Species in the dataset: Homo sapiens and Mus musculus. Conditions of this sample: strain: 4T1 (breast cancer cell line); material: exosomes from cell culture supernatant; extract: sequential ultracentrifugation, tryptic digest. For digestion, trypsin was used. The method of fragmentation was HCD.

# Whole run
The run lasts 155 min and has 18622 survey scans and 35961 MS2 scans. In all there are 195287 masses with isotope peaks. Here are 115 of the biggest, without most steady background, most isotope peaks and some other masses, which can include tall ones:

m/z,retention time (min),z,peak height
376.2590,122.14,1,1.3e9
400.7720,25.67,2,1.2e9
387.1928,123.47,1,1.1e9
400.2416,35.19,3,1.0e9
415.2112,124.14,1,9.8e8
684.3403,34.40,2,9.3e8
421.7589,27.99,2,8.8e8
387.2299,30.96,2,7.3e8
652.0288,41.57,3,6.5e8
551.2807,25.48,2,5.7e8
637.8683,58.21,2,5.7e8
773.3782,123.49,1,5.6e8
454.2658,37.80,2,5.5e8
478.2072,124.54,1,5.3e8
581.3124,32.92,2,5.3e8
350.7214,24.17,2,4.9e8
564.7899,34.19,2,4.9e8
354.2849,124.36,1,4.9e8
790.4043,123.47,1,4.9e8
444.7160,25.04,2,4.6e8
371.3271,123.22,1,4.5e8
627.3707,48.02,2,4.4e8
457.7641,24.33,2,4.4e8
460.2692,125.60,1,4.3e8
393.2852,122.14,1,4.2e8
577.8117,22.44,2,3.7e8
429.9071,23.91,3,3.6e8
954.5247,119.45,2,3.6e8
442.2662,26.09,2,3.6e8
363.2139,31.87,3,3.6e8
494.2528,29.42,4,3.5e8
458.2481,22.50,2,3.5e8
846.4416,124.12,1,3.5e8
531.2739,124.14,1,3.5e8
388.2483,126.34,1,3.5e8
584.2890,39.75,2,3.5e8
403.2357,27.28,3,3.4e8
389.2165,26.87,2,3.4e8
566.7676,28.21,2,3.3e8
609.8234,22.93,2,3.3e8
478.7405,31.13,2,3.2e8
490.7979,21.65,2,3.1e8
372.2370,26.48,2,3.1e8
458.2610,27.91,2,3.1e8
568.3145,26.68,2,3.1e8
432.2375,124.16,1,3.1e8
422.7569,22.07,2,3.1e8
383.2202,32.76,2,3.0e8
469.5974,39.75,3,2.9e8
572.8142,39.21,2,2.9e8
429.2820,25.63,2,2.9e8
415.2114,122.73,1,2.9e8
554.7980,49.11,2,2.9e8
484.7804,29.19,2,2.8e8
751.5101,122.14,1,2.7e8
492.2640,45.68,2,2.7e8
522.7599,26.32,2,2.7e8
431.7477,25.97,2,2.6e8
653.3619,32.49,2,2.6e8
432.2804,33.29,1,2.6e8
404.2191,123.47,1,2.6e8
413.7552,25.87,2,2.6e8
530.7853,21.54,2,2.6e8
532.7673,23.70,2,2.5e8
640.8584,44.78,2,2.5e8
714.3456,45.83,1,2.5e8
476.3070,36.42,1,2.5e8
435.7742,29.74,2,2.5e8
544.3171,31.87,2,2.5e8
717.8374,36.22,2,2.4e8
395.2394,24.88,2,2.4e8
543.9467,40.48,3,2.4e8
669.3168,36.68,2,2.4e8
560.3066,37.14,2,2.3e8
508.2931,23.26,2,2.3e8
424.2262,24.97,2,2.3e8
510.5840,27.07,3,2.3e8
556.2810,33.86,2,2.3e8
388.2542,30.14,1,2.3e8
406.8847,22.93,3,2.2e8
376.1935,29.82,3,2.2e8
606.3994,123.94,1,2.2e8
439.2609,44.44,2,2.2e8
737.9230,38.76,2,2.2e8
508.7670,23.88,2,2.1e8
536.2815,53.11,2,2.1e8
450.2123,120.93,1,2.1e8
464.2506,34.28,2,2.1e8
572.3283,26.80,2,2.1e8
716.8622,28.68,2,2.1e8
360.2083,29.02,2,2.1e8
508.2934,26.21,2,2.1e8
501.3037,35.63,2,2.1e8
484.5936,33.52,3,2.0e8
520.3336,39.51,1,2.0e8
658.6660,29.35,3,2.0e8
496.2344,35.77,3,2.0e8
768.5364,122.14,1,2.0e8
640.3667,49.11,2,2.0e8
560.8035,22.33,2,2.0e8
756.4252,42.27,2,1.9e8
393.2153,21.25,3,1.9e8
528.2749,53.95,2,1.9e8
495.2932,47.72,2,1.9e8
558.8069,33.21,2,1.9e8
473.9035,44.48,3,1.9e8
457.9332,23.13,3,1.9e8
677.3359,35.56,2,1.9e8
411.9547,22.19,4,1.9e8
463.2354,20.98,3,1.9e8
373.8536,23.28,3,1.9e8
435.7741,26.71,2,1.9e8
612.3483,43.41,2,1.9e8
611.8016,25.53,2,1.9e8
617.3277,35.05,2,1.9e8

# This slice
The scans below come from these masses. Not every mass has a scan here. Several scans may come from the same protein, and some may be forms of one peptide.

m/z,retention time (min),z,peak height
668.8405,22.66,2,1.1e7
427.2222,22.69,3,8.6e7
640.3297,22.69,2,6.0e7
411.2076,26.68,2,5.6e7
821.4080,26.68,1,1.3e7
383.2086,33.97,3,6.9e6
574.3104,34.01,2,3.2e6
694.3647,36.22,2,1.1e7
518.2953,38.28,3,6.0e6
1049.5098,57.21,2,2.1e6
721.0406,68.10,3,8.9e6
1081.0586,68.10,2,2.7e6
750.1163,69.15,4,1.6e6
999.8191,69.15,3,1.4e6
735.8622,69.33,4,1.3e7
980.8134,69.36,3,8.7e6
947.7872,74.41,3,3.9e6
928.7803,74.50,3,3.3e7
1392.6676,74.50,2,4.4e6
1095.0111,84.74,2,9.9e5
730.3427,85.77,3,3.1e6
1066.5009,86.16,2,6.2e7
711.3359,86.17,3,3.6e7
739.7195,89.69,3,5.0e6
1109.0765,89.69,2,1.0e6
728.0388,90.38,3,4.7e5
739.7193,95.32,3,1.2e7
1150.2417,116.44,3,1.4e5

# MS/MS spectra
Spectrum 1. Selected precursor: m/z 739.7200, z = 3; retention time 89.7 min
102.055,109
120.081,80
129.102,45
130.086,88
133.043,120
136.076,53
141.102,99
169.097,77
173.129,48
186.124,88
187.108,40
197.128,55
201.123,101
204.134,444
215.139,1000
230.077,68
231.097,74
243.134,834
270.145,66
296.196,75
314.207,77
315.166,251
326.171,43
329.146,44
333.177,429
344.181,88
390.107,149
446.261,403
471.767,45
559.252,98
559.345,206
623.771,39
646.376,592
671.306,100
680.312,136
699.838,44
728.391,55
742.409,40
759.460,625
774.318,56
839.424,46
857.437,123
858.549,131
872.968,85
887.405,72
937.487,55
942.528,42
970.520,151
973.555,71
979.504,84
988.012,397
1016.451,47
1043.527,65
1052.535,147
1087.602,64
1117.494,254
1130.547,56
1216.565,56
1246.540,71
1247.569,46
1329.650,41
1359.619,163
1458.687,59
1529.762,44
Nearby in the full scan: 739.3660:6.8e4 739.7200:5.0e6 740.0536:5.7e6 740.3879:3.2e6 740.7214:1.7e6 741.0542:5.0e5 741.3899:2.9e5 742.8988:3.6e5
Peak annotations:
102.06 → Imm-E
133.04 → Imm-C(cam)
173.13 → int(LS-CO)
186.12 → y1-H2O
187.11 → y1-NH3
201.12 → int(LS)
204.13 → y1
215.14 → a2
230.08 → int(ND)
231.10 → int(ET)
243.13 → b2
296.20 → int(LSL-H2O)
314.21 → int(LSL)
315.17 → y2-H2O
326.17 → b3-H2O
329.15 → int(NDV)
333.18 → y2
344.18 → b3
390.11 → int(C[Carbamidomethyl]ND)
446.26 → y3
559.35 → y4
646.38 → y5
671.31 → b11-H2O++
680.31 → b11++
742.41 → b6
759.46 → y6
839.42 → b7-H2O
857.44 → b7
872.97 → y14++
937.49 → y15++
942.53 → a8
970.52 → b8
973.56 → y8
979.50 → y16-NH3++
988.01 → y16++
1043.53 → y17-H2O++
1052.54 → y17++
1087.60 → y9
1130.55 → b9
1359.62 → b11
1458.69 → b12
Proposed peptide: IETELRDIC[Carbamidomethyl]NDVLSLLEK[Carbamidomethyl]
Certainty: likely
Lower-ranked matches: IETELRDIC[Carbamidomethyl]NDVLSLLE[Carbamidomethyl]K (long shot)
The doubt is over which residue is modified.

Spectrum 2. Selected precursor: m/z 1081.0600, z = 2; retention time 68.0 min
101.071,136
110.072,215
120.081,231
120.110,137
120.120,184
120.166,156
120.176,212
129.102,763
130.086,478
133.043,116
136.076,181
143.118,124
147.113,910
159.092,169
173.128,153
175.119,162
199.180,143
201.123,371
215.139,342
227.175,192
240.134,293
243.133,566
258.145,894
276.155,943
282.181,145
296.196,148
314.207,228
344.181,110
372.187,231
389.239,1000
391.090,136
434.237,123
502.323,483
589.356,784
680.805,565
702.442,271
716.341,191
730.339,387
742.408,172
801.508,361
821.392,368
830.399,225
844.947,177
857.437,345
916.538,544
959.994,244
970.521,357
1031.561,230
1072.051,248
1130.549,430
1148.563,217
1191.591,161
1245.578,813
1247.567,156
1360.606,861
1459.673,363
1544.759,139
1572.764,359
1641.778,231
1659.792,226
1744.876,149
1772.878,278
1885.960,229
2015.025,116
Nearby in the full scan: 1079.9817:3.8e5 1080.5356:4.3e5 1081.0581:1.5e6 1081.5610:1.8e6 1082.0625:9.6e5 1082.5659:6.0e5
Peak annotations:
129.10 → y1-H2O
130.09 → y1-NH3
133.04 → Imm-C(cam)
147.11 → y1
173.13 → int(LS-CO)
199.18 → int(LL-CO)
201.12 → int(LS)
215.14 → a2
227.18 → int(LL)
243.13 → b2
258.15 → y2-H2O
276.16 → y2
296.20 → int(LSL-H2O)
314.21 → int(LSL)
344.18 → b3
389.24 → y3
391.09 → int(C[Carbamidomethyl]N[Deamidated]D)
502.32 → y4
589.36 → y5
680.81 → b11++
702.44 → y6
730.34 → b12++
742.41 → b6
801.51 → y7
821.39 → b14-H2O++
830.40 → b14++
844.95 → y14++
857.44 → b7
916.54 → y8
959.99 → y16++
970.52 → b8
1031.56 → y9
1072.05 → prec-H2O++
1130.55 → b9
1191.59 → y10
1245.58 → b10
1360.61 → b11
1459.67 → b12
1544.76 → a13
1572.76 → b13
1641.78 → b14-H2O
1659.79 → b14
1744.88 → a15
1772.88 → b15
1885.96 → b16
Proposed peptide: IETELRDIC[Carbamidomethyl]N[Deamidated]DVLSLLEK
Certainty: near certain

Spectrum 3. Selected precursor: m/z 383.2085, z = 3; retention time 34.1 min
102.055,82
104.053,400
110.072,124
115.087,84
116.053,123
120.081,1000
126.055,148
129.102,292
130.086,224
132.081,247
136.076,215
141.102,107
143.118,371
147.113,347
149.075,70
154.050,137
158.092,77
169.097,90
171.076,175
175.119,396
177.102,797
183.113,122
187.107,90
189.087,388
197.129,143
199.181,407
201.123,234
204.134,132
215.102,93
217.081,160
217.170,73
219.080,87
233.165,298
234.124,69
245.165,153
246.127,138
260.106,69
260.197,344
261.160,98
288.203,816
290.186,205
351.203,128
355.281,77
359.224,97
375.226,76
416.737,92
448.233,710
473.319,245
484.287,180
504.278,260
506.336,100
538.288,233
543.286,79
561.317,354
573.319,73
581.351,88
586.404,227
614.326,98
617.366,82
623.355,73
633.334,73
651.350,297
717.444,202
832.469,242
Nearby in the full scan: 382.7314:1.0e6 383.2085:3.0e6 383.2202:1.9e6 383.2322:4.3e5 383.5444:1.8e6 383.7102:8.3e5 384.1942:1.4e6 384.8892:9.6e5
Peak annotations:
102.06 → Imm-E
104.05 → Imm-M
158.09 → y1-NH3
175.12 → y1
189.09 → a2
217.08 → b2
288.20 → y2
359.22 → y5++
416.74 → y6++
473.32 → y3
586.40 → y4
717.44 → y5
832.47 → y6
Proposed peptide: SEVDMLK[Carbamidomethyl]IR
Certainty: very likely

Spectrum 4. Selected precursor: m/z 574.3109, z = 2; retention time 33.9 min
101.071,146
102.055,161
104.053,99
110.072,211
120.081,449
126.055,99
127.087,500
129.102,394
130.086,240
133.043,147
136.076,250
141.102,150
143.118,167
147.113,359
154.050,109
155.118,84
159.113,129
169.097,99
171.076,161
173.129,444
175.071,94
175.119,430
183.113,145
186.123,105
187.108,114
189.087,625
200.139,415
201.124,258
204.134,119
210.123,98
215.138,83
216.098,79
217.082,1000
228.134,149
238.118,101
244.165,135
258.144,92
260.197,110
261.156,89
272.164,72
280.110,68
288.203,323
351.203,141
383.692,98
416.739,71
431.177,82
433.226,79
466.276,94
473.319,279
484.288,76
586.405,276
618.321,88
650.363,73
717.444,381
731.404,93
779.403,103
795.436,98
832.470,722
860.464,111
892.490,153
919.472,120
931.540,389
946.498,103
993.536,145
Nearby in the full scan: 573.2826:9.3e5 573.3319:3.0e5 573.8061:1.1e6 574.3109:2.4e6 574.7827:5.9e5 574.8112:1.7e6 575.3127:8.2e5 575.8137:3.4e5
The same neutral mass as scan 3, at another charge and at about the same time. Shared peaks include that scan's b2, y1, y2, y3, y4, y5, y6 and y6++.
Peak annotations:
102.06 → Imm-E
104.05 → Imm-M
175.12 → y1
189.09 → a2
217.08 → b2
288.20 → y2
416.74 → y6++
431.18 → b4
466.28 → y7++
473.32 → y3
586.41 → y4
717.44 → y5
832.47 → y6
931.54 → y7
Proposed peptide: SEVDMLK[Carbamidomethyl]IR
Certainty: very likely

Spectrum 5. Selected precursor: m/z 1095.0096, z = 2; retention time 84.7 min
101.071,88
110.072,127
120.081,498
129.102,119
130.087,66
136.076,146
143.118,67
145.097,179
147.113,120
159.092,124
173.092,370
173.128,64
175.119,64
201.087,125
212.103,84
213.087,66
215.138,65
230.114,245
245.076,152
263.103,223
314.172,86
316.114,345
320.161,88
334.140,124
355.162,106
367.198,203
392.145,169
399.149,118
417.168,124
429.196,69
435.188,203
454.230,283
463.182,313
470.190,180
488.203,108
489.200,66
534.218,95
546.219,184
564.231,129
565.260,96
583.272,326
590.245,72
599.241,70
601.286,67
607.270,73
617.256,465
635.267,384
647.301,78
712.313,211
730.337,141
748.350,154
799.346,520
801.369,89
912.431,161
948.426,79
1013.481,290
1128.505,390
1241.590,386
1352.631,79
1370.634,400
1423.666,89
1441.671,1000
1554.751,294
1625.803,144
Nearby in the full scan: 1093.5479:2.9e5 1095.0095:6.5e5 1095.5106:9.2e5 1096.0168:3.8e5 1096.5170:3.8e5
Peak annotations: no ion series assigned
Proposed peptide: no confident match

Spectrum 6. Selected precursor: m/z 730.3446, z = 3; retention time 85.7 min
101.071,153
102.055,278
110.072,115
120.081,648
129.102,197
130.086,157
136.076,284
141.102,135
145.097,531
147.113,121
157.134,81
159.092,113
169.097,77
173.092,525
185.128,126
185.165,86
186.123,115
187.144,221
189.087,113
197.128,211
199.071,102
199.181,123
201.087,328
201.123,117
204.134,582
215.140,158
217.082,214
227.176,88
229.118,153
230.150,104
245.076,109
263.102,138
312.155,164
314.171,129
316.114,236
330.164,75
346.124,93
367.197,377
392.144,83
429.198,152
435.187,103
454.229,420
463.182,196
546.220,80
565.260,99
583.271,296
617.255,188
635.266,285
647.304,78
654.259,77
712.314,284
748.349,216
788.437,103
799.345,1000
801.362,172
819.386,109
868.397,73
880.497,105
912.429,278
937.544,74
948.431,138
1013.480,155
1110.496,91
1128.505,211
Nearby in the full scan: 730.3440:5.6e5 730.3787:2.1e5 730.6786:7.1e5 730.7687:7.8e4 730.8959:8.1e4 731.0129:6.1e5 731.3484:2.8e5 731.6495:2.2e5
Peak annotations: no ion series assigned
Proposed peptide: no confident match

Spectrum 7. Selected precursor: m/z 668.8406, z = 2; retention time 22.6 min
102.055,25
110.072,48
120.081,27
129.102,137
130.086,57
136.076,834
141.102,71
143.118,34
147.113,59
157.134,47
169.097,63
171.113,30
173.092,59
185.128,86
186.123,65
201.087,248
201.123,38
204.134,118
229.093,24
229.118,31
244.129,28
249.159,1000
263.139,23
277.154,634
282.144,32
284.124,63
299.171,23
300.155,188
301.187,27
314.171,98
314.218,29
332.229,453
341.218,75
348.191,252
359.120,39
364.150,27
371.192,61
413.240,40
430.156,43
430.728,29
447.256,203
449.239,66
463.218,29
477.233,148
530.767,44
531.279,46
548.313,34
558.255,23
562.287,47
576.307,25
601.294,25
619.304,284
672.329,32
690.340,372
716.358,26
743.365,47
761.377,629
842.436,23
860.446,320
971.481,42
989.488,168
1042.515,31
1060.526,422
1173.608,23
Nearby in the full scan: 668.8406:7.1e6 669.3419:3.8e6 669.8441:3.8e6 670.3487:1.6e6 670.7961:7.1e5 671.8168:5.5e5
Peak annotations:
102.06 → Imm-E
129.10 → y1-H2O
130.09 → y1-NH3
136.08 → Imm-Y
143.12 → int(VA-CO)
147.11 → y1
157.13 → int(LA-CO)
171.11 → int(VA)
173.09 → int(AE-CO)
185.13 → int(LA)
201.09 → int(AE)
201.12 → int(EV-CO)
229.12 → int(EV)
249.16 → a2
277.15 → b2
282.14 → int(AEV-H2O)
299.17 → int(VAAG)
300.16 → int(AEV)
314.17 → int(LAE)
314.22 → y2-H2O
332.23 → y2
348.19 → b3
359.12 → int(AGDD)
371.19 → int(AEVA)
413.24 → int(LAEV)
430.73 → y8++
447.26 → y3
449.24 → a4
477.23 → b4
530.77 → y10++
562.29 → y4
576.31 → b5
601.29 → y5-H2O
619.30 → y5
672.33 → y6-H2O
690.34 → y6
743.37 → y7-H2O
761.38 → y7
842.44 → y8-H2O
860.45 → y8
971.48 → y9-H2O
989.49 → y9
1042.52 → y10-H2O
1060.53 → y10
1173.61 → y11
Proposed peptide: YLAEVAAGDDK[Carbamidomethyl]K
Certainty: likely

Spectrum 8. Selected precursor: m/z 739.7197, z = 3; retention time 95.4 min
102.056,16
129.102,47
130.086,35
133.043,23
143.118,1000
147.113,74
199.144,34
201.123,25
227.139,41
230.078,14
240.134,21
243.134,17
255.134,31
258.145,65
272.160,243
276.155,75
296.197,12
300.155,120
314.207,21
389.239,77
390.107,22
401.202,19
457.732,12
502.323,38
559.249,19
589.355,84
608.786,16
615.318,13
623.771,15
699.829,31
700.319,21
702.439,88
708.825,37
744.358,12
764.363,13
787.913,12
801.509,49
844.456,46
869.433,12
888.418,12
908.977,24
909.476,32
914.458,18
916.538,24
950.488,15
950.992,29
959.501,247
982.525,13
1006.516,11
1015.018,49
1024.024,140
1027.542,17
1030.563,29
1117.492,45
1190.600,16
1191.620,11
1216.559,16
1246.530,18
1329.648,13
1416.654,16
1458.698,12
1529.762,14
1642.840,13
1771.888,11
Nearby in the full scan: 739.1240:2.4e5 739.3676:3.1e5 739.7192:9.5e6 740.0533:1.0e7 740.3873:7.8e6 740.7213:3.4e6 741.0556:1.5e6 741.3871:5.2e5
Compared with scan 2, this peptide measures about 56.03 Da heavier. The peaks in common include that scan's y1, y2, y3, y4, y5, y6, y7 and y8. Shifted by that mass, divided by the ion's charge: scan 2's b11 to 1416.65, b11++ to 708.83.
Peak annotations:
102.06 → Imm-E
129.10 → y1-H2O
130.09 → y1-NH3
133.04 → Imm-C(cam)
143.12 → a1
147.11 → y1
201.12 → int(LS)
230.08 → int(ND)
243.13 → int(EL)
258.15 → y2-H2O
272.16 → a2
276.16 → y2
296.20 → int(LSL-H2O)
300.16 → b2
314.21 → int(LSL)
389.24 → y3
390.11 → int(C[Carbamidomethyl]ND)
401.20 → b3
457.73 → b7++
502.32 → y4
589.36 → y5
702.44 → y6
708.83 → b11++
787.91 → y13++
801.51 → y7
844.46 → y14++
908.98 → y15++
909.48 → y15++ M+1
914.46 → b7
916.54 → y8
950.49 → y16-H2O++
950.99 → y16-NH3++
959.50 → y16++
1015.02 → y17-H2O++
1024.02 → y17++
1027.54 → b8
1190.60 → y10
1416.65 → b11
Proposed peptide: [Carbamidomethyl]-IETELRDIC[Carbamidomethyl]NDVLSLLEK
Certainty: likely

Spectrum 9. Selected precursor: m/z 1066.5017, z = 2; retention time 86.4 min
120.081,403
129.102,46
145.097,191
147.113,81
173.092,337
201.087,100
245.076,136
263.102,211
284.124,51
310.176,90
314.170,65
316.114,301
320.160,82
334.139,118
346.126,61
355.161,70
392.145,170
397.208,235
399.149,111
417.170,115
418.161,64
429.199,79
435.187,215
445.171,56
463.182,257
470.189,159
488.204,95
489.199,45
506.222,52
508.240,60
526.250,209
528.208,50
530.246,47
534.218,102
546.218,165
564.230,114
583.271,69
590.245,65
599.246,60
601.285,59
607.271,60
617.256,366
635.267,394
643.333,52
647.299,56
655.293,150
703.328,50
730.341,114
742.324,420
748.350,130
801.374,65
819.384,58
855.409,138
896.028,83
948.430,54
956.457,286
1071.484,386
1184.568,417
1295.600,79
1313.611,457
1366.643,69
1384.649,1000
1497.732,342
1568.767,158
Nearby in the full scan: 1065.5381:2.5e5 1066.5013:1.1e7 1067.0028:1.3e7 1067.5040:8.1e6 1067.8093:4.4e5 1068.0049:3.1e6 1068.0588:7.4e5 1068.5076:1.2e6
Peak annotations:
120.08 → Imm-F
129.10 → y1-H2O
145.10 → a2
147.11 → y1
173.09 → b2
201.09 → int(EA)
245.08 → int(DE)
263.10 → int(FD)
310.18 → y2
314.17 → int(EAI)
316.11 → int(DEA)
320.16 → b3
334.14 → int(AFD)
346.13 → int(SEE)
392.15 → int(FDE)
397.21 → y3
429.20 → int(DEAI)
435.19 → b4
463.18 → int(AFDE)
508.24 → y4-H2O
526.25 → y4
546.22 → b5-H2O
564.23 → b5
607.27 → a6
617.26 → b6-H2O
635.27 → b6
655.29 → y5
730.34 → b7-H2O
742.32 → y6
748.35 → b7
801.37 → b8-H2O
819.38 → b8
855.41 → y7
948.43 → b9
956.46 → y8
1071.48 → y9
1184.57 → y10
1295.60 → y11-H2O
1313.61 → y11
1366.64 → y12-H2O
1384.65 → y12
1497.73 → y13
1568.77 → y14
Proposed peptide: TAFDEAIAELDTLSEESYK
Certainty: near certain

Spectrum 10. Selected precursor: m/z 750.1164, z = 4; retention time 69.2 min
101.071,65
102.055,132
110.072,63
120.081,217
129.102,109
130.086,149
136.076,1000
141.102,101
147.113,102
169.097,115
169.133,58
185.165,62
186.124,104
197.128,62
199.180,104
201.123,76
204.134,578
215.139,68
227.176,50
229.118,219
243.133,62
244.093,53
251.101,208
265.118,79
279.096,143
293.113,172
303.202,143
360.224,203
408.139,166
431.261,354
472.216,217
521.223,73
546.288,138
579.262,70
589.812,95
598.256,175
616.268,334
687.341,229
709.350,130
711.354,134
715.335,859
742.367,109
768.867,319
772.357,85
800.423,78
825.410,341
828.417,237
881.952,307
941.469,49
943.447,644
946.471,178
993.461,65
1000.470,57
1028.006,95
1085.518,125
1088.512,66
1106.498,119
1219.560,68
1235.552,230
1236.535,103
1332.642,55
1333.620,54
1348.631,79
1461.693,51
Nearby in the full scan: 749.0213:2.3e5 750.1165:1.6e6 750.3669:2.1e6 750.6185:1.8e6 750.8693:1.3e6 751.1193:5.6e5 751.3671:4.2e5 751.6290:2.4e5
Peak annotations: no ion series assigned
Proposed peptide: not identified

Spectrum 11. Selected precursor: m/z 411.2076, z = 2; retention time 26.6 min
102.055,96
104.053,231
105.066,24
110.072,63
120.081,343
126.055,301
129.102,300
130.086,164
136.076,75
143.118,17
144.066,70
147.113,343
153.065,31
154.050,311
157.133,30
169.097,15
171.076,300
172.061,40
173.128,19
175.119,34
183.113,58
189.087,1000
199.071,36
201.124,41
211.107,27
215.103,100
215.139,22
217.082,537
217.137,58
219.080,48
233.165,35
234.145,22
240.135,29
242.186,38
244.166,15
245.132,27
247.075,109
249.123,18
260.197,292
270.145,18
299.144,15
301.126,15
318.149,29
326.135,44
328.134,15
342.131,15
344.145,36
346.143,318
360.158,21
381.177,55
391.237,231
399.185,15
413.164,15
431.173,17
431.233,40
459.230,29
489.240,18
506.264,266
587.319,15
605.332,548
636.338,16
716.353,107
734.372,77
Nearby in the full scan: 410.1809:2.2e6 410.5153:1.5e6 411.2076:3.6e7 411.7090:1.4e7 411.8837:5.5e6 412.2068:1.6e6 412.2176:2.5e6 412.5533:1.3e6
Relative to scan 3, the neutral mass is about 326.20 Da lighter. Shared peaks include that scan's b2. Moved by the same mass: scan 3's y3 to 147.11 (y1 here), y4 to 260.20 (y2 here), y5 to 391.24 (y3 here), y6 to 506.26 (y4 here).
Peak annotations:
102.06 → Imm-E
104.05 → Imm-M
129.10 → y1-H2O
130.09 → y1-NH3
147.11 → y1
189.09 → a2
199.07 → b2-H2O
215.10 → int(VD)
217.08 → b2
217.14 → int(ML-CO)
219.08 → int(DM-CO)
242.19 → y2-H2O
245.13 → int(ML)
247.08 → int(DM)
260.20 → y2
326.14 → int(EVD-H2O)
344.15 → int(EVD)
346.14 → int(VDM)
360.16 → int(DML)
391.24 → y3
413.16 → b4-H2O
431.17 → b4
459.23 → int(VDML)
489.24 → y4-NH3
506.26 → y4
587.32 → y5-H2O
605.33 → y5
734.37 → y6
Proposed peptide: SEVDMLK
Certainty: near certain

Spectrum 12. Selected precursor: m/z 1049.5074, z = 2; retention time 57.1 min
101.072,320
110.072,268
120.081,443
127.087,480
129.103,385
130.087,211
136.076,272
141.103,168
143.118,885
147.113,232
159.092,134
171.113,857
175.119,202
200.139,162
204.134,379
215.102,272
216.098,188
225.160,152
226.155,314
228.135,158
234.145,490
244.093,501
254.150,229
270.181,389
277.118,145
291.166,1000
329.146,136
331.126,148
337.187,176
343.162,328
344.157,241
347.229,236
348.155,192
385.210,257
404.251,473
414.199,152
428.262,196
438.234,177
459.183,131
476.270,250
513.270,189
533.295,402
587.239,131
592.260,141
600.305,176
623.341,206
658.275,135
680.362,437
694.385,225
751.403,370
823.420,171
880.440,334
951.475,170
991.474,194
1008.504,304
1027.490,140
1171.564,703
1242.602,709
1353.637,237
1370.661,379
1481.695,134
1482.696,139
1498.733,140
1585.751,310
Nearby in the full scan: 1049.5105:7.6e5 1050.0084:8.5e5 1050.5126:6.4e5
Peak annotations:
101.07 → Imm-Q
120.08 → Imm-F
129.10 → y1-H2O
130.09 → y1-NH3
136.08 → Imm-Y
143.12 → a2
147.11 → y1
171.11 → b2
215.10 → int(VD)
216.10 → int(QS)
234.15 → y2
244.09 → int(DQ)
270.18 → b3
329.15 → int(QEA)
331.13 → int(DQS)
343.16 → int(VDQ)
344.16 → int(QSQ)
347.23 → y3
348.16 → int(EAF)
385.21 → b4
459.18 → int(DQSQ)
513.27 → b5
533.30 → y4
600.31 → b6
680.36 → y5
751.40 → y6
880.44 → y7
991.47 → y8-NH3
1008.50 → y8
1171.56 → y9
1242.60 → y10
1353.64 → y11-NH3
1370.66 → y11
1481.70 → y12-NH3
1482.70 → y12-NH3 M+1
1498.73 → y12
1585.75 → y13
Proposed peptide: GIVDQSQQAYQEAFE[Carbamidomethyl]ISK
Certainty: toss-up

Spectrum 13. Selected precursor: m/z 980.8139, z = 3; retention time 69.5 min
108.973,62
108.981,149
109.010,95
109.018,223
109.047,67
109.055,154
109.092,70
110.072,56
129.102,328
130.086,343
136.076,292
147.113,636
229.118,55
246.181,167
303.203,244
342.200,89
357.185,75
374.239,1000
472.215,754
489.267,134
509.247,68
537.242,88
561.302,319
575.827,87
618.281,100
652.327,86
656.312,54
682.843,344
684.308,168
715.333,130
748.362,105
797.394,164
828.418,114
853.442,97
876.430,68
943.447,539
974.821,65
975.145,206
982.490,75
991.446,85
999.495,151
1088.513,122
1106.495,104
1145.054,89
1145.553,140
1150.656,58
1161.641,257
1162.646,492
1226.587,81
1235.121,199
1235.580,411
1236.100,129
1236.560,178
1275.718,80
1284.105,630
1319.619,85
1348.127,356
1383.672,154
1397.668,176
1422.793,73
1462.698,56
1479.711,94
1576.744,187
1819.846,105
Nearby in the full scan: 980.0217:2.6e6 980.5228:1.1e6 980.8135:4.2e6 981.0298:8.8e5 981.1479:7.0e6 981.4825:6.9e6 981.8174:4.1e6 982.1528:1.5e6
Peak annotations:
129.10 → y1-H2O
130.09 → y1-NH3
136.08 → Imm-Y
147.11 → y1
229.12 → int(ID)
246.18 → y2
303.20 → y3
342.20 → int(LID)
357.19 → b3
374.24 → y4
472.22 → b4
489.27 → y5
561.30 → y10++
618.28 → b11++
652.33 → y6
682.84 → y12++
715.33 → b7
828.42 → b8
853.44 → y15++
943.45 → b9
975.15 → prec-NH3+++
999.50 → y17++
1088.51 → b19++
1145.05 → b20++
1145.55 → b20++ M+1
1226.59 → b21++
1235.12 → y22++
1284.11 → b22++
1319.62 → b23++
1348.13 → b24++
1383.67 → y25-H2O++
1397.67 → b25++
1479.71 → y13
1576.74 → b14
1819.85 → b16
Proposed peptide: RAEDGSVIDYELIDQDARELYDAGVK
Certainty: near certain

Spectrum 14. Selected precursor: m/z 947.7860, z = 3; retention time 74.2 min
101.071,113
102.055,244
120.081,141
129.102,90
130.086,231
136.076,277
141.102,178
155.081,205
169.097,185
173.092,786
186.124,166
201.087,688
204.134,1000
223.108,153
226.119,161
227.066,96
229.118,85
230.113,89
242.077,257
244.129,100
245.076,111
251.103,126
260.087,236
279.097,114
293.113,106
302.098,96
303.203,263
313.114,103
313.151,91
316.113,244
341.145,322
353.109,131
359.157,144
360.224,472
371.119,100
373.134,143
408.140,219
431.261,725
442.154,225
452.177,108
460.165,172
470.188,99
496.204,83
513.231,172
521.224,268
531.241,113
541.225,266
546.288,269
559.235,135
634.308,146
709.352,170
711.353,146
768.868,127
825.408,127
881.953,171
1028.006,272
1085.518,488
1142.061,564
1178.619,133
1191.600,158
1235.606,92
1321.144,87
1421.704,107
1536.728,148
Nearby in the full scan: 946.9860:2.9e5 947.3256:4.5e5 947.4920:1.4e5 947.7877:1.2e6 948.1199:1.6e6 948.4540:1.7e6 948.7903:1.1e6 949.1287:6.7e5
Peak annotations: no ion series assigned
Proposed peptide: none found

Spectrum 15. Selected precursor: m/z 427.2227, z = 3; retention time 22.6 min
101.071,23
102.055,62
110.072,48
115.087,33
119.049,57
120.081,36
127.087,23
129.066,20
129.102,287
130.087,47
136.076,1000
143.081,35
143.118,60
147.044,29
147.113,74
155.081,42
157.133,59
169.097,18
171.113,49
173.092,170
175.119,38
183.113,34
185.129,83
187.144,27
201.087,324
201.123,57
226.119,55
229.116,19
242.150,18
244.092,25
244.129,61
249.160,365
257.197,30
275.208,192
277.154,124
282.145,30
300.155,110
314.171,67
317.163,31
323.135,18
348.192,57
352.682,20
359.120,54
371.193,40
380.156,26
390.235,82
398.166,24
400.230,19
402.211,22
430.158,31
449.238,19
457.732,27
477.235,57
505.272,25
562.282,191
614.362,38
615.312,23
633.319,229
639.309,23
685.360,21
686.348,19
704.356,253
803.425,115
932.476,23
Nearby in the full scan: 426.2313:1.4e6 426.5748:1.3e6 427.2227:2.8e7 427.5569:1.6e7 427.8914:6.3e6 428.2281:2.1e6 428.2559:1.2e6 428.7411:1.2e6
Peak annotations:
101.07 → int(AG-CO)
102.06 → Imm-E
115.09 → int(AA-CO)
129.07 → int(AG)
129.10 → y1-H2O
130.09 → y1-NH3
136.08 → Imm-Y
143.08 → int(AA)
143.12 → int(VA-CO)
147.11 → y1
157.13 → int(LA-CO)
171.11 → int(VA)
173.09 → int(AE-CO)
185.13 → int(LA)
201.09 → int(AE)
201.12 → int(EV-CO)
229.12 → int(EV)
242.15 → int(VAA)
244.09 → int(AGD)
244.13 → y4-H2O++
249.16 → a2
257.20 → y2-H2O
275.21 → y2
277.15 → b2
282.15 → int(AEV-H2O)
300.16 → int(AEV)
314.17 → int(LAE)
317.16 → y6++
348.19 → b3
352.68 → y7++
359.12 → int(AGDD)
371.19 → int(AEVA)
390.24 → y3
449.24 → a4
457.73 → y9-H2O++
477.24 → b4
562.28 → y5
615.31 → y6-H2O
633.32 → y6
686.35 → y7-H2O
704.36 → y7
803.43 → y8
932.48 → y9
Proposed peptide: YLAEVAAGDDKK
Certainty: near certain

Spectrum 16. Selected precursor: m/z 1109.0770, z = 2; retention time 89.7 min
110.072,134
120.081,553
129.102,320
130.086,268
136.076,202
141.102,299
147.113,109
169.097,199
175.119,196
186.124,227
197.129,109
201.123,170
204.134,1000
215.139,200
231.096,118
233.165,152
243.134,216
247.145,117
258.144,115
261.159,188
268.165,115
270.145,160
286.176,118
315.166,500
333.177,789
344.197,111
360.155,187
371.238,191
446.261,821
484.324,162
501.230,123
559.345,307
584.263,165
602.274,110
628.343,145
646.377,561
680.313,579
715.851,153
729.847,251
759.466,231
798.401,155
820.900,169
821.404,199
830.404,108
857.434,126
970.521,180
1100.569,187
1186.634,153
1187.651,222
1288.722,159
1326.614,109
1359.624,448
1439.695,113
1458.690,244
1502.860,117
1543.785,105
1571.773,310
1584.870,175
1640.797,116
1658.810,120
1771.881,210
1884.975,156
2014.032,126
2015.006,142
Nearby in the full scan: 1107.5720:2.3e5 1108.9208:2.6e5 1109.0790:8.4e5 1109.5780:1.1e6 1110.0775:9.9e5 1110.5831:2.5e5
Relative to scan 2, this peptide measures about 56.03 Da heavier. Shared peaks include scan 2's b2, b7, b8 and y1.
Peak annotations:
129.10 → y1-H2O
130.09 → y1-NH3
147.11 → y1
201.12 → int(LS)
215.14 → a2
231.10 → int(ET)
243.13 → b2
315.17 → y2-H2O
333.18 → y2
446.26 → y3
559.35 → y4
646.38 → y5
680.31 → b11++
729.85 → b12++
759.47 → y6
820.90 → b14-H2O++
821.40 → b14-H2O++ M+1
857.43 → b7
970.52 → b8
1100.57 → prec-NH3++
1359.62 → b11
1458.69 → b12
1543.79 → a13
1571.77 → b13
1640.80 → b14-H2O
1658.81 → b14
1771.88 → b15
1884.98 → b16
Proposed peptide: IETELRDIC[Carbamidomethyl]NDVLSLLE[Carbamidomethyl]K
Certainty: toss-up
Lower-ranked matches: IETELRDIC[Carbamidomethyl]NDVLSLLEK[Carbamidomethyl] (long shot)
The doubt is over which residue is modified.

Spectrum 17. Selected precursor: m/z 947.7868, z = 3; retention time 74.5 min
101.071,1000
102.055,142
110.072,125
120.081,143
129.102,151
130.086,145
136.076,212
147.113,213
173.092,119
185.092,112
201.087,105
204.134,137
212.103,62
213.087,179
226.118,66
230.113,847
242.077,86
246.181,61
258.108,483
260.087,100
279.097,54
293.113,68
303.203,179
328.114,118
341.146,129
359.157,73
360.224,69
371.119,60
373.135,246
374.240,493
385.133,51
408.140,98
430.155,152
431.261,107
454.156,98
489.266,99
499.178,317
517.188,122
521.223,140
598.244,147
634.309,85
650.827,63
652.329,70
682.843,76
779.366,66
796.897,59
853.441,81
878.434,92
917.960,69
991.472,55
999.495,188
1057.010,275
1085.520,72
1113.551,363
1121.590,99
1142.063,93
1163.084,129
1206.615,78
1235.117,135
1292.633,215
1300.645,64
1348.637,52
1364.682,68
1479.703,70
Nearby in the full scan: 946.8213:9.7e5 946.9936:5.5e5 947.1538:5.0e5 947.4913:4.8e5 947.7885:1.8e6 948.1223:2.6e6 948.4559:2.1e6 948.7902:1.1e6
Compared with scan 13, this peptide measures about 99.08 Da lighter. The peaks in common include that scan's y4, y5, y6, y12++, y13, y15++, y17++ and y22++. Shifted by that mass: scan 13's b3 to 258.11 (b2 here), b4 to 373.14 (b3 here).
Peak annotations:
101.07 → a1
102.06 → Imm-E
129.10 → y1-H2O
130.09 → y1-NH3
136.08 → Imm-Y
147.11 → y1
230.11 → a2
242.08 → int(DGS-H2O)
246.18 → y2
258.11 → b2
260.09 → int(DGS)
279.10 → int(DY)
293.11 → int(YE)
303.20 → y3
359.16 → int(DGSV)
373.14 → b3
374.24 → y4
408.14 → int(DYE)
430.16 → b4
489.27 → y5
499.18 → b5-H2O
517.19 → b5
521.22 → int(IDYE)
598.24 → b6-H2O
652.33 → y6
682.84 → y12++
796.90 → y14++
853.44 → y15++
917.96 → y16++
999.50 → y17++
1057.01 → y18++
1113.55 → y19++
1121.59 → y10
1163.08 → y20++
1235.12 → y22++
1292.63 → y23++
1348.64 → y24-NH3++
1364.68 → y12
1479.70 → y13
Proposed peptide: [Carbamidomethyl]-AEDGSVIDYELIDQDARELYDAGVK
Certainty: likely
Lower-ranked matches: AE[Carbamidomethyl]DGSVIDYELIDQDARELYDAGVK (long shot)
The doubt is over which residue is modified.

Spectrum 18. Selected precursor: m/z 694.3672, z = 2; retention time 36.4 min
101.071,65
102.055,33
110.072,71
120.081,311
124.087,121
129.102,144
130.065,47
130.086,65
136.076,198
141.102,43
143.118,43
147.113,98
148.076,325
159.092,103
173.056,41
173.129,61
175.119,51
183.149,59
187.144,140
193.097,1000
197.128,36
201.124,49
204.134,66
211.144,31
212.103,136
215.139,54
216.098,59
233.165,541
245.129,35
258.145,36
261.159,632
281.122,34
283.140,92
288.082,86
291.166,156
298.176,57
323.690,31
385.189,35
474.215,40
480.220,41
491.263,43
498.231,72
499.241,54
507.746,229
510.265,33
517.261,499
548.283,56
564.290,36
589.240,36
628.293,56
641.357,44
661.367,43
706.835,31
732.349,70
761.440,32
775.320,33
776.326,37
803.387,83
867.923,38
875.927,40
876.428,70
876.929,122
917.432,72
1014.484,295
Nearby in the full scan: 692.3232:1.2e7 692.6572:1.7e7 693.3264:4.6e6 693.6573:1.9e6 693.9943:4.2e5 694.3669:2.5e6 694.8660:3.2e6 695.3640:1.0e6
Peak annotations:
101.07 → Imm-Q
120.08 → Imm-F
129.10 → y1-H2O
130.09 → y1-NH3
147.11 → y1
183.15 → int(IP-CO)
211.14 → int(IP)
212.10 → int(PN)
216.10 → int(SQ)
233.17 → a2
261.16 → b2
283.14 → int(PNA)
498.23 → int(PNASQ)
507.75 → y9++
517.26 → y4
564.29 → y10++
628.29 → y5-NH3
732.35 → y6
803.39 → y7
917.43 → y8
1014.48 → y9
Proposed peptide: FLIPNASQPE[Carbamidomethyl]SK
Certainty: long shot

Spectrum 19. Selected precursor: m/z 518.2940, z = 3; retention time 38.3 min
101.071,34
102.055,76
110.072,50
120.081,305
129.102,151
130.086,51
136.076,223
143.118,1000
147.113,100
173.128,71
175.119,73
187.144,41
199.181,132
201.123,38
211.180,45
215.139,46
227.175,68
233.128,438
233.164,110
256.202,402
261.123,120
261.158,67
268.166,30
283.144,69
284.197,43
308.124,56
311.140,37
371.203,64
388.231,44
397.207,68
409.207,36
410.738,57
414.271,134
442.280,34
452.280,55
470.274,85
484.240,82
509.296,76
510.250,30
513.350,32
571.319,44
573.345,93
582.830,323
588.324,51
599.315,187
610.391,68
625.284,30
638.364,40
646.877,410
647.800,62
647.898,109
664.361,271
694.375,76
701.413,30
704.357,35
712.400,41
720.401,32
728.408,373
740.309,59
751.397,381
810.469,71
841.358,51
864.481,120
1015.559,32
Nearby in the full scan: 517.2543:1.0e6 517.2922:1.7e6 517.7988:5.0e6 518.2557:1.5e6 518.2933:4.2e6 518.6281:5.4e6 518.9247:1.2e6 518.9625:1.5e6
Peak annotations: no ion series assigned
Proposed peptide: unidentified

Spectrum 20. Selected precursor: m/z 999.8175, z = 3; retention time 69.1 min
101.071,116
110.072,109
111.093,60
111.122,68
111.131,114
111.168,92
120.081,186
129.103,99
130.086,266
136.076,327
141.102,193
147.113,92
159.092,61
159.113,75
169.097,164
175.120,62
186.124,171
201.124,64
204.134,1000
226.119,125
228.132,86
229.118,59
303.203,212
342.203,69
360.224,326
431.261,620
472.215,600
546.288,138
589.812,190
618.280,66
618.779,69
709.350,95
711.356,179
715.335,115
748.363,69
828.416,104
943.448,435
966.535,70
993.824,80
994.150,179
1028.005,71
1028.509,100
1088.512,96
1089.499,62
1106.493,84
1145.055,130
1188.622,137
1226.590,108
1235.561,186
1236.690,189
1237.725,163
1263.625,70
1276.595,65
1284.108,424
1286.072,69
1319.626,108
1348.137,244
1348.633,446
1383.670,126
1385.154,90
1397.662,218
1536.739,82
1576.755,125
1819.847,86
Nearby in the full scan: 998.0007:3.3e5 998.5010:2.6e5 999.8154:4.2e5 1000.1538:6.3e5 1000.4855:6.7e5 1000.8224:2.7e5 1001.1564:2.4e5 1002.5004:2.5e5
Peak annotations: no ion series assigned
Proposed peptide: unassigned

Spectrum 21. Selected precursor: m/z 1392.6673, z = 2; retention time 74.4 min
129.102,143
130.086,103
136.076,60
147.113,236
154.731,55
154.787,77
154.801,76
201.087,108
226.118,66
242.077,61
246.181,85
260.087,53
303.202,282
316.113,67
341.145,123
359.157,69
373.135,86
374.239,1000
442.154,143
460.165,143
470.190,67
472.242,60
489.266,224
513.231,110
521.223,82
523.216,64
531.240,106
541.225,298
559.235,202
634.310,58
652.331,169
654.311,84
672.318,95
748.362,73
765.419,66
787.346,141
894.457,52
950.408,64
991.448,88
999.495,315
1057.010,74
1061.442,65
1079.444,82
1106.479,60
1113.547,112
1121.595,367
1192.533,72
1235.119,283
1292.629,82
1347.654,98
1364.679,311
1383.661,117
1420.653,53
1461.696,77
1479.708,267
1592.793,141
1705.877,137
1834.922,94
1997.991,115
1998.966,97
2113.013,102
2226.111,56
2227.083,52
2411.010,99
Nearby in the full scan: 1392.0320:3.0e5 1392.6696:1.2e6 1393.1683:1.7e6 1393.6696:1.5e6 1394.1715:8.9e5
Relative to scan 13, the neutral mass is about 156.10 Da lighter. Recurring here: that scan's y2, y3, y4, y5, y6, y13, y17++ and y22++. Moved by the same mass: scan 13's b3 to 201.09 (b2 here), b4 to 316.11 (b3 here), b7 to 559.24 (b6 here), b8 to 672.32 (b7 here), b9 to 787.35 (b8 here).
Peak annotations:
129.10 → y1-H2O
130.09 → y1-NH3
136.08 → Imm-Y
147.11 → y1
201.09 → b2
242.08 → int(DGS-H2O)
246.18 → y2
260.09 → int(DGS)
303.20 → y3
316.11 → b3
359.16 → int(DGSV)
373.14 → b4
374.24 → y4
442.15 → b5-H2O
460.17 → b5
472.24 → y5-NH3
489.27 → y5
521.22 → int(IDYE)
531.24 → a6
541.23 → b6-H2O
559.24 → b6
652.33 → y6
654.31 → b7-H2O
672.32 → b7
765.42 → y7
787.35 → b8
894.46 → y8
950.41 → b9
999.50 → y17++
1057.01 → y18++
1061.44 → b10-H2O
1079.44 → b10
1113.55 → y19++
1121.60 → y10
1192.53 → b11
1235.12 → y22++
1292.63 → y23++
1347.65 → y12-NH3
1364.68 → y12
1383.66 → prec-H2O++
1420.65 → b13
1461.70 → y13-H2O
1479.71 → y13
1592.79 → y14
1705.88 → y15
1834.92 → y16
1997.99 → y17
2113.01 → y18
2226.11 → y19
Proposed peptide: AEDGSVIDYELIDQDARELYDAGVK
Certainty: near certain

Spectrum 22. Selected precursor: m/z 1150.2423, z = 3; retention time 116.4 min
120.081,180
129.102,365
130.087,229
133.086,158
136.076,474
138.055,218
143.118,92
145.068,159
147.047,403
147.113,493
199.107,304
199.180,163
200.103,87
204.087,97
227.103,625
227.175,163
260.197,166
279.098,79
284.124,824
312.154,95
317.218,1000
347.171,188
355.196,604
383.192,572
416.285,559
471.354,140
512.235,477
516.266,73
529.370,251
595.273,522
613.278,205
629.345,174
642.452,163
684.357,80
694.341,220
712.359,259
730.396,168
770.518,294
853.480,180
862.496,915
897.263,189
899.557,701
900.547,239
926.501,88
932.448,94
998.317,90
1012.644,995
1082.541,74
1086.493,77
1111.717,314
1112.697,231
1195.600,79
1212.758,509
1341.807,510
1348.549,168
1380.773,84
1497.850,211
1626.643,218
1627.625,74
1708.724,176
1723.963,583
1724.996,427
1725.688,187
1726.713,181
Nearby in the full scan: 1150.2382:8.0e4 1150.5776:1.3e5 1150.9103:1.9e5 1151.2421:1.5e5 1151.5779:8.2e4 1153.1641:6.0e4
Peak annotations:
129.10 → y1-H2O
130.09 → y1-NH3
136.08 → Imm-Y
147.11 → y1
199.11 → int(PE-CO)
199.18 → a2
227.10 → int(PE)
227.18 → b2
260.20 → y2
279.10 → int(DY)
284.12 → int(PEG)
312.15 → int(DVP)
317.22 → y3
383.19 → int(VPEG)
416.29 → y4
512.24 → int(PEGVE)
516.27 → b5
529.37 → y5
613.28 → int(PEGVET)
629.35 → b6
642.45 → y6
730.40 → b7
770.52 → y7
853.48 → y16-H2O++
862.50 → y16++
899.56 → y8
932.45 → b9
1012.64 → y9
1086.49 → b11-H2O
1111.72 → y10
1212.76 → y11
1341.81 → y12
1626.64 → b15
1723.96 → y16
Proposed peptide: LLSDSLTSDGDEDYDVPEGVETVIEQLLVGLK
Certainty: near certain

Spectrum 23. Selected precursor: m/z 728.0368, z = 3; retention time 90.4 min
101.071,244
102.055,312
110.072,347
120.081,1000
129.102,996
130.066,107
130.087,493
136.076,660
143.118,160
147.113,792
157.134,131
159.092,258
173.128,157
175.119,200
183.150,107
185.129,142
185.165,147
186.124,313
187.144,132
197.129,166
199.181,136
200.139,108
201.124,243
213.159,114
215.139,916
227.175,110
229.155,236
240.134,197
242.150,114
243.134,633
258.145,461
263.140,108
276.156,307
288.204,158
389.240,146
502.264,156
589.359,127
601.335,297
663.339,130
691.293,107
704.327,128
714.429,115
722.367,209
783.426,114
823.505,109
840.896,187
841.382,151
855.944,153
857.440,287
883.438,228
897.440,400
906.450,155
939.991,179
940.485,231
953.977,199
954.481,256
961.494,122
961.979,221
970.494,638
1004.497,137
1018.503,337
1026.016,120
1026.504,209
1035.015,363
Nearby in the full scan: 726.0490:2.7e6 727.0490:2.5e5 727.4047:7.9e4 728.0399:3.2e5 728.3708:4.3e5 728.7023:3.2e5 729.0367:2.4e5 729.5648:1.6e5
Against scan 2, the neutral mass is about 20.98 Da heavier. Recurring here: that scan's b2, b7, y1, y2, y3 and y5. Shifted by that mass, divided by the ion's charge: scan 2's b14++ to 840.90, y16++ to 970.49.
Peak annotations:
102.06 → Imm-E
129.10 → y1-H2O
130.07 → y2-NH3++
130.09 → y1-NH3
147.11 → y1
173.13 → int(LS-CO)
185.17 → int(VL-CO)
199.18 → int(LL-CO)
201.12 → int(LS)
213.16 → int(VL)
215.14 → a2
227.18 → int(LL)
243.13 → b2
258.15 → y2-H2O
276.16 → y2
389.24 → y3
589.36 → y5
663.34 → y11++
722.37 → prec-NH3+++
840.90 → b14++
857.44 → b7
897.44 → b15++
953.98 → b16++
954.48 → b16++ M+1
961.49 → y16-H2O++
961.98 → y16-NH3++
970.49 → y16++
1018.50 → b17++
1026.02 → y17-H2O++
1026.50 → y17-NH3++
1035.02 → y17++
Proposed peptide: IETELRDIC[Carbamidomethyl]NDVLSLLEK and a sodium ion in place of a proton (+21.982 Da), position not fixed by the fragments
Certainty: very likely

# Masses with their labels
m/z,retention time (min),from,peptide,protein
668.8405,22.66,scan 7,YLAEVAAGDDK[Carbamidomethyl]K (uncertain),"Ywhaz, if the peptide is right"
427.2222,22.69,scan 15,YLAEVAAGDDKK,Ywhaz
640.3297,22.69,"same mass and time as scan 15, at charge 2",YLAEVAAGDDKK,Ywhaz
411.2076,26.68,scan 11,SEVDMLK,Anxa2 (or a close relative)
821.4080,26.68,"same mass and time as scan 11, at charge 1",SEVDMLK,Anxa2 (or a close relative)
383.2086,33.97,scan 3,SEVDMLK[Carbamidomethyl]IR,Anxa2 (or a close relative)
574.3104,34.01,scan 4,SEVDMLK[Carbamidomethyl]IR,Anxa2 (or a close relative)
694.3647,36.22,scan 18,FLIPNASQPE[Carbamidomethyl]SK (only a guess),"Ywhaz, if the peptide is right"
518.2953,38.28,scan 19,no label,-
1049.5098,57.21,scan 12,GIVDQSQQAYQEAFE[Carbamidomethyl]ISK (uncertain),"Ywhaz, if the peptide is right"
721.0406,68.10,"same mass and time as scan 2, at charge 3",IETELRDIC[Carbamidomethyl]N[Deamidated]DVLSLLEK,Ywhaz
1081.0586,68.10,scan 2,IETELRDIC[Carbamidomethyl]N[Deamidated]DVLSLLEK,Ywhaz
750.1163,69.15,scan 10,no label,-
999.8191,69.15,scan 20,no label,-
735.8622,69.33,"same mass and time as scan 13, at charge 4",RAEDGSVIDYELIDQDARELYDAGVK,Anxa2
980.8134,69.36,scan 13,RAEDGSVIDYELIDQDARELYDAGVK,Anxa2
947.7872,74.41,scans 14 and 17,[Carbamidomethyl]-AEDGSVIDYELIDQDARELYDAGVK (uncertain),"Anxa2, if the peptide is right"
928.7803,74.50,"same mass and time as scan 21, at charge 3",AEDGSVIDYELIDQDARELYDAGVK,Anxa2
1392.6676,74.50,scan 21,AEDGSVIDYELIDQDARELYDAGVK,Anxa2
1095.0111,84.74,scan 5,no label,-
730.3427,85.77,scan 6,no label,-
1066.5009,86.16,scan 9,TAFDEAIAELDTLSEESYK,Ywhaz
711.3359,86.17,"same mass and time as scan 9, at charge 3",TAFDEAIAELDTLSEESYK,Ywhaz
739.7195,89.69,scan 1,IETELRDIC[Carbamidomethyl]NDVLSLLEK[Carbamidomethyl] (uncertain),"Ywhaz, if the peptide is right"
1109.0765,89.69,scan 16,IETELRDIC[Carbamidomethyl]NDVLSLLE[Carbamidomethyl]K (uncertain),"Ywhaz, if the peptide is right"
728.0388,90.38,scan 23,"IETELRDIC[Carbamidomethyl]NDVLSLLEK, carrying a sodium ion in place of a proton (+21.982 Da) at an undetermined site",Ywhaz
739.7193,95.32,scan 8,[Carbamidomethyl]-IETELRDIC[Carbamidomethyl]NDVLSLLEK (uncertain),"Ywhaz, if the peptide is right"
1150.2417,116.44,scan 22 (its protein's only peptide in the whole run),LLSDSLTSDGDEDYDVPEGVETVIEQLLVGLK,Tbcd (rests on one peptide)

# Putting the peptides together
- Scans 2, 9, 15 and 23: 3 peptides of 14-3-3 protein zeta/delta (Ywhaz, P63101). These scans cover residues 86-103, 128-139 and 194-212 of its 245 residues. Scans 1, 7, 8, 12, 16 and 18 may belong here too.
- Scans 3, 4, 11, 13 and 21: 4 peptides of Annexin A2 (Anxa2, P07356). These scans cover residues 179-204 and 296-304 of its 339 residues. 2 of the peptides could also come from a close relative. Scan 17 may belong here too.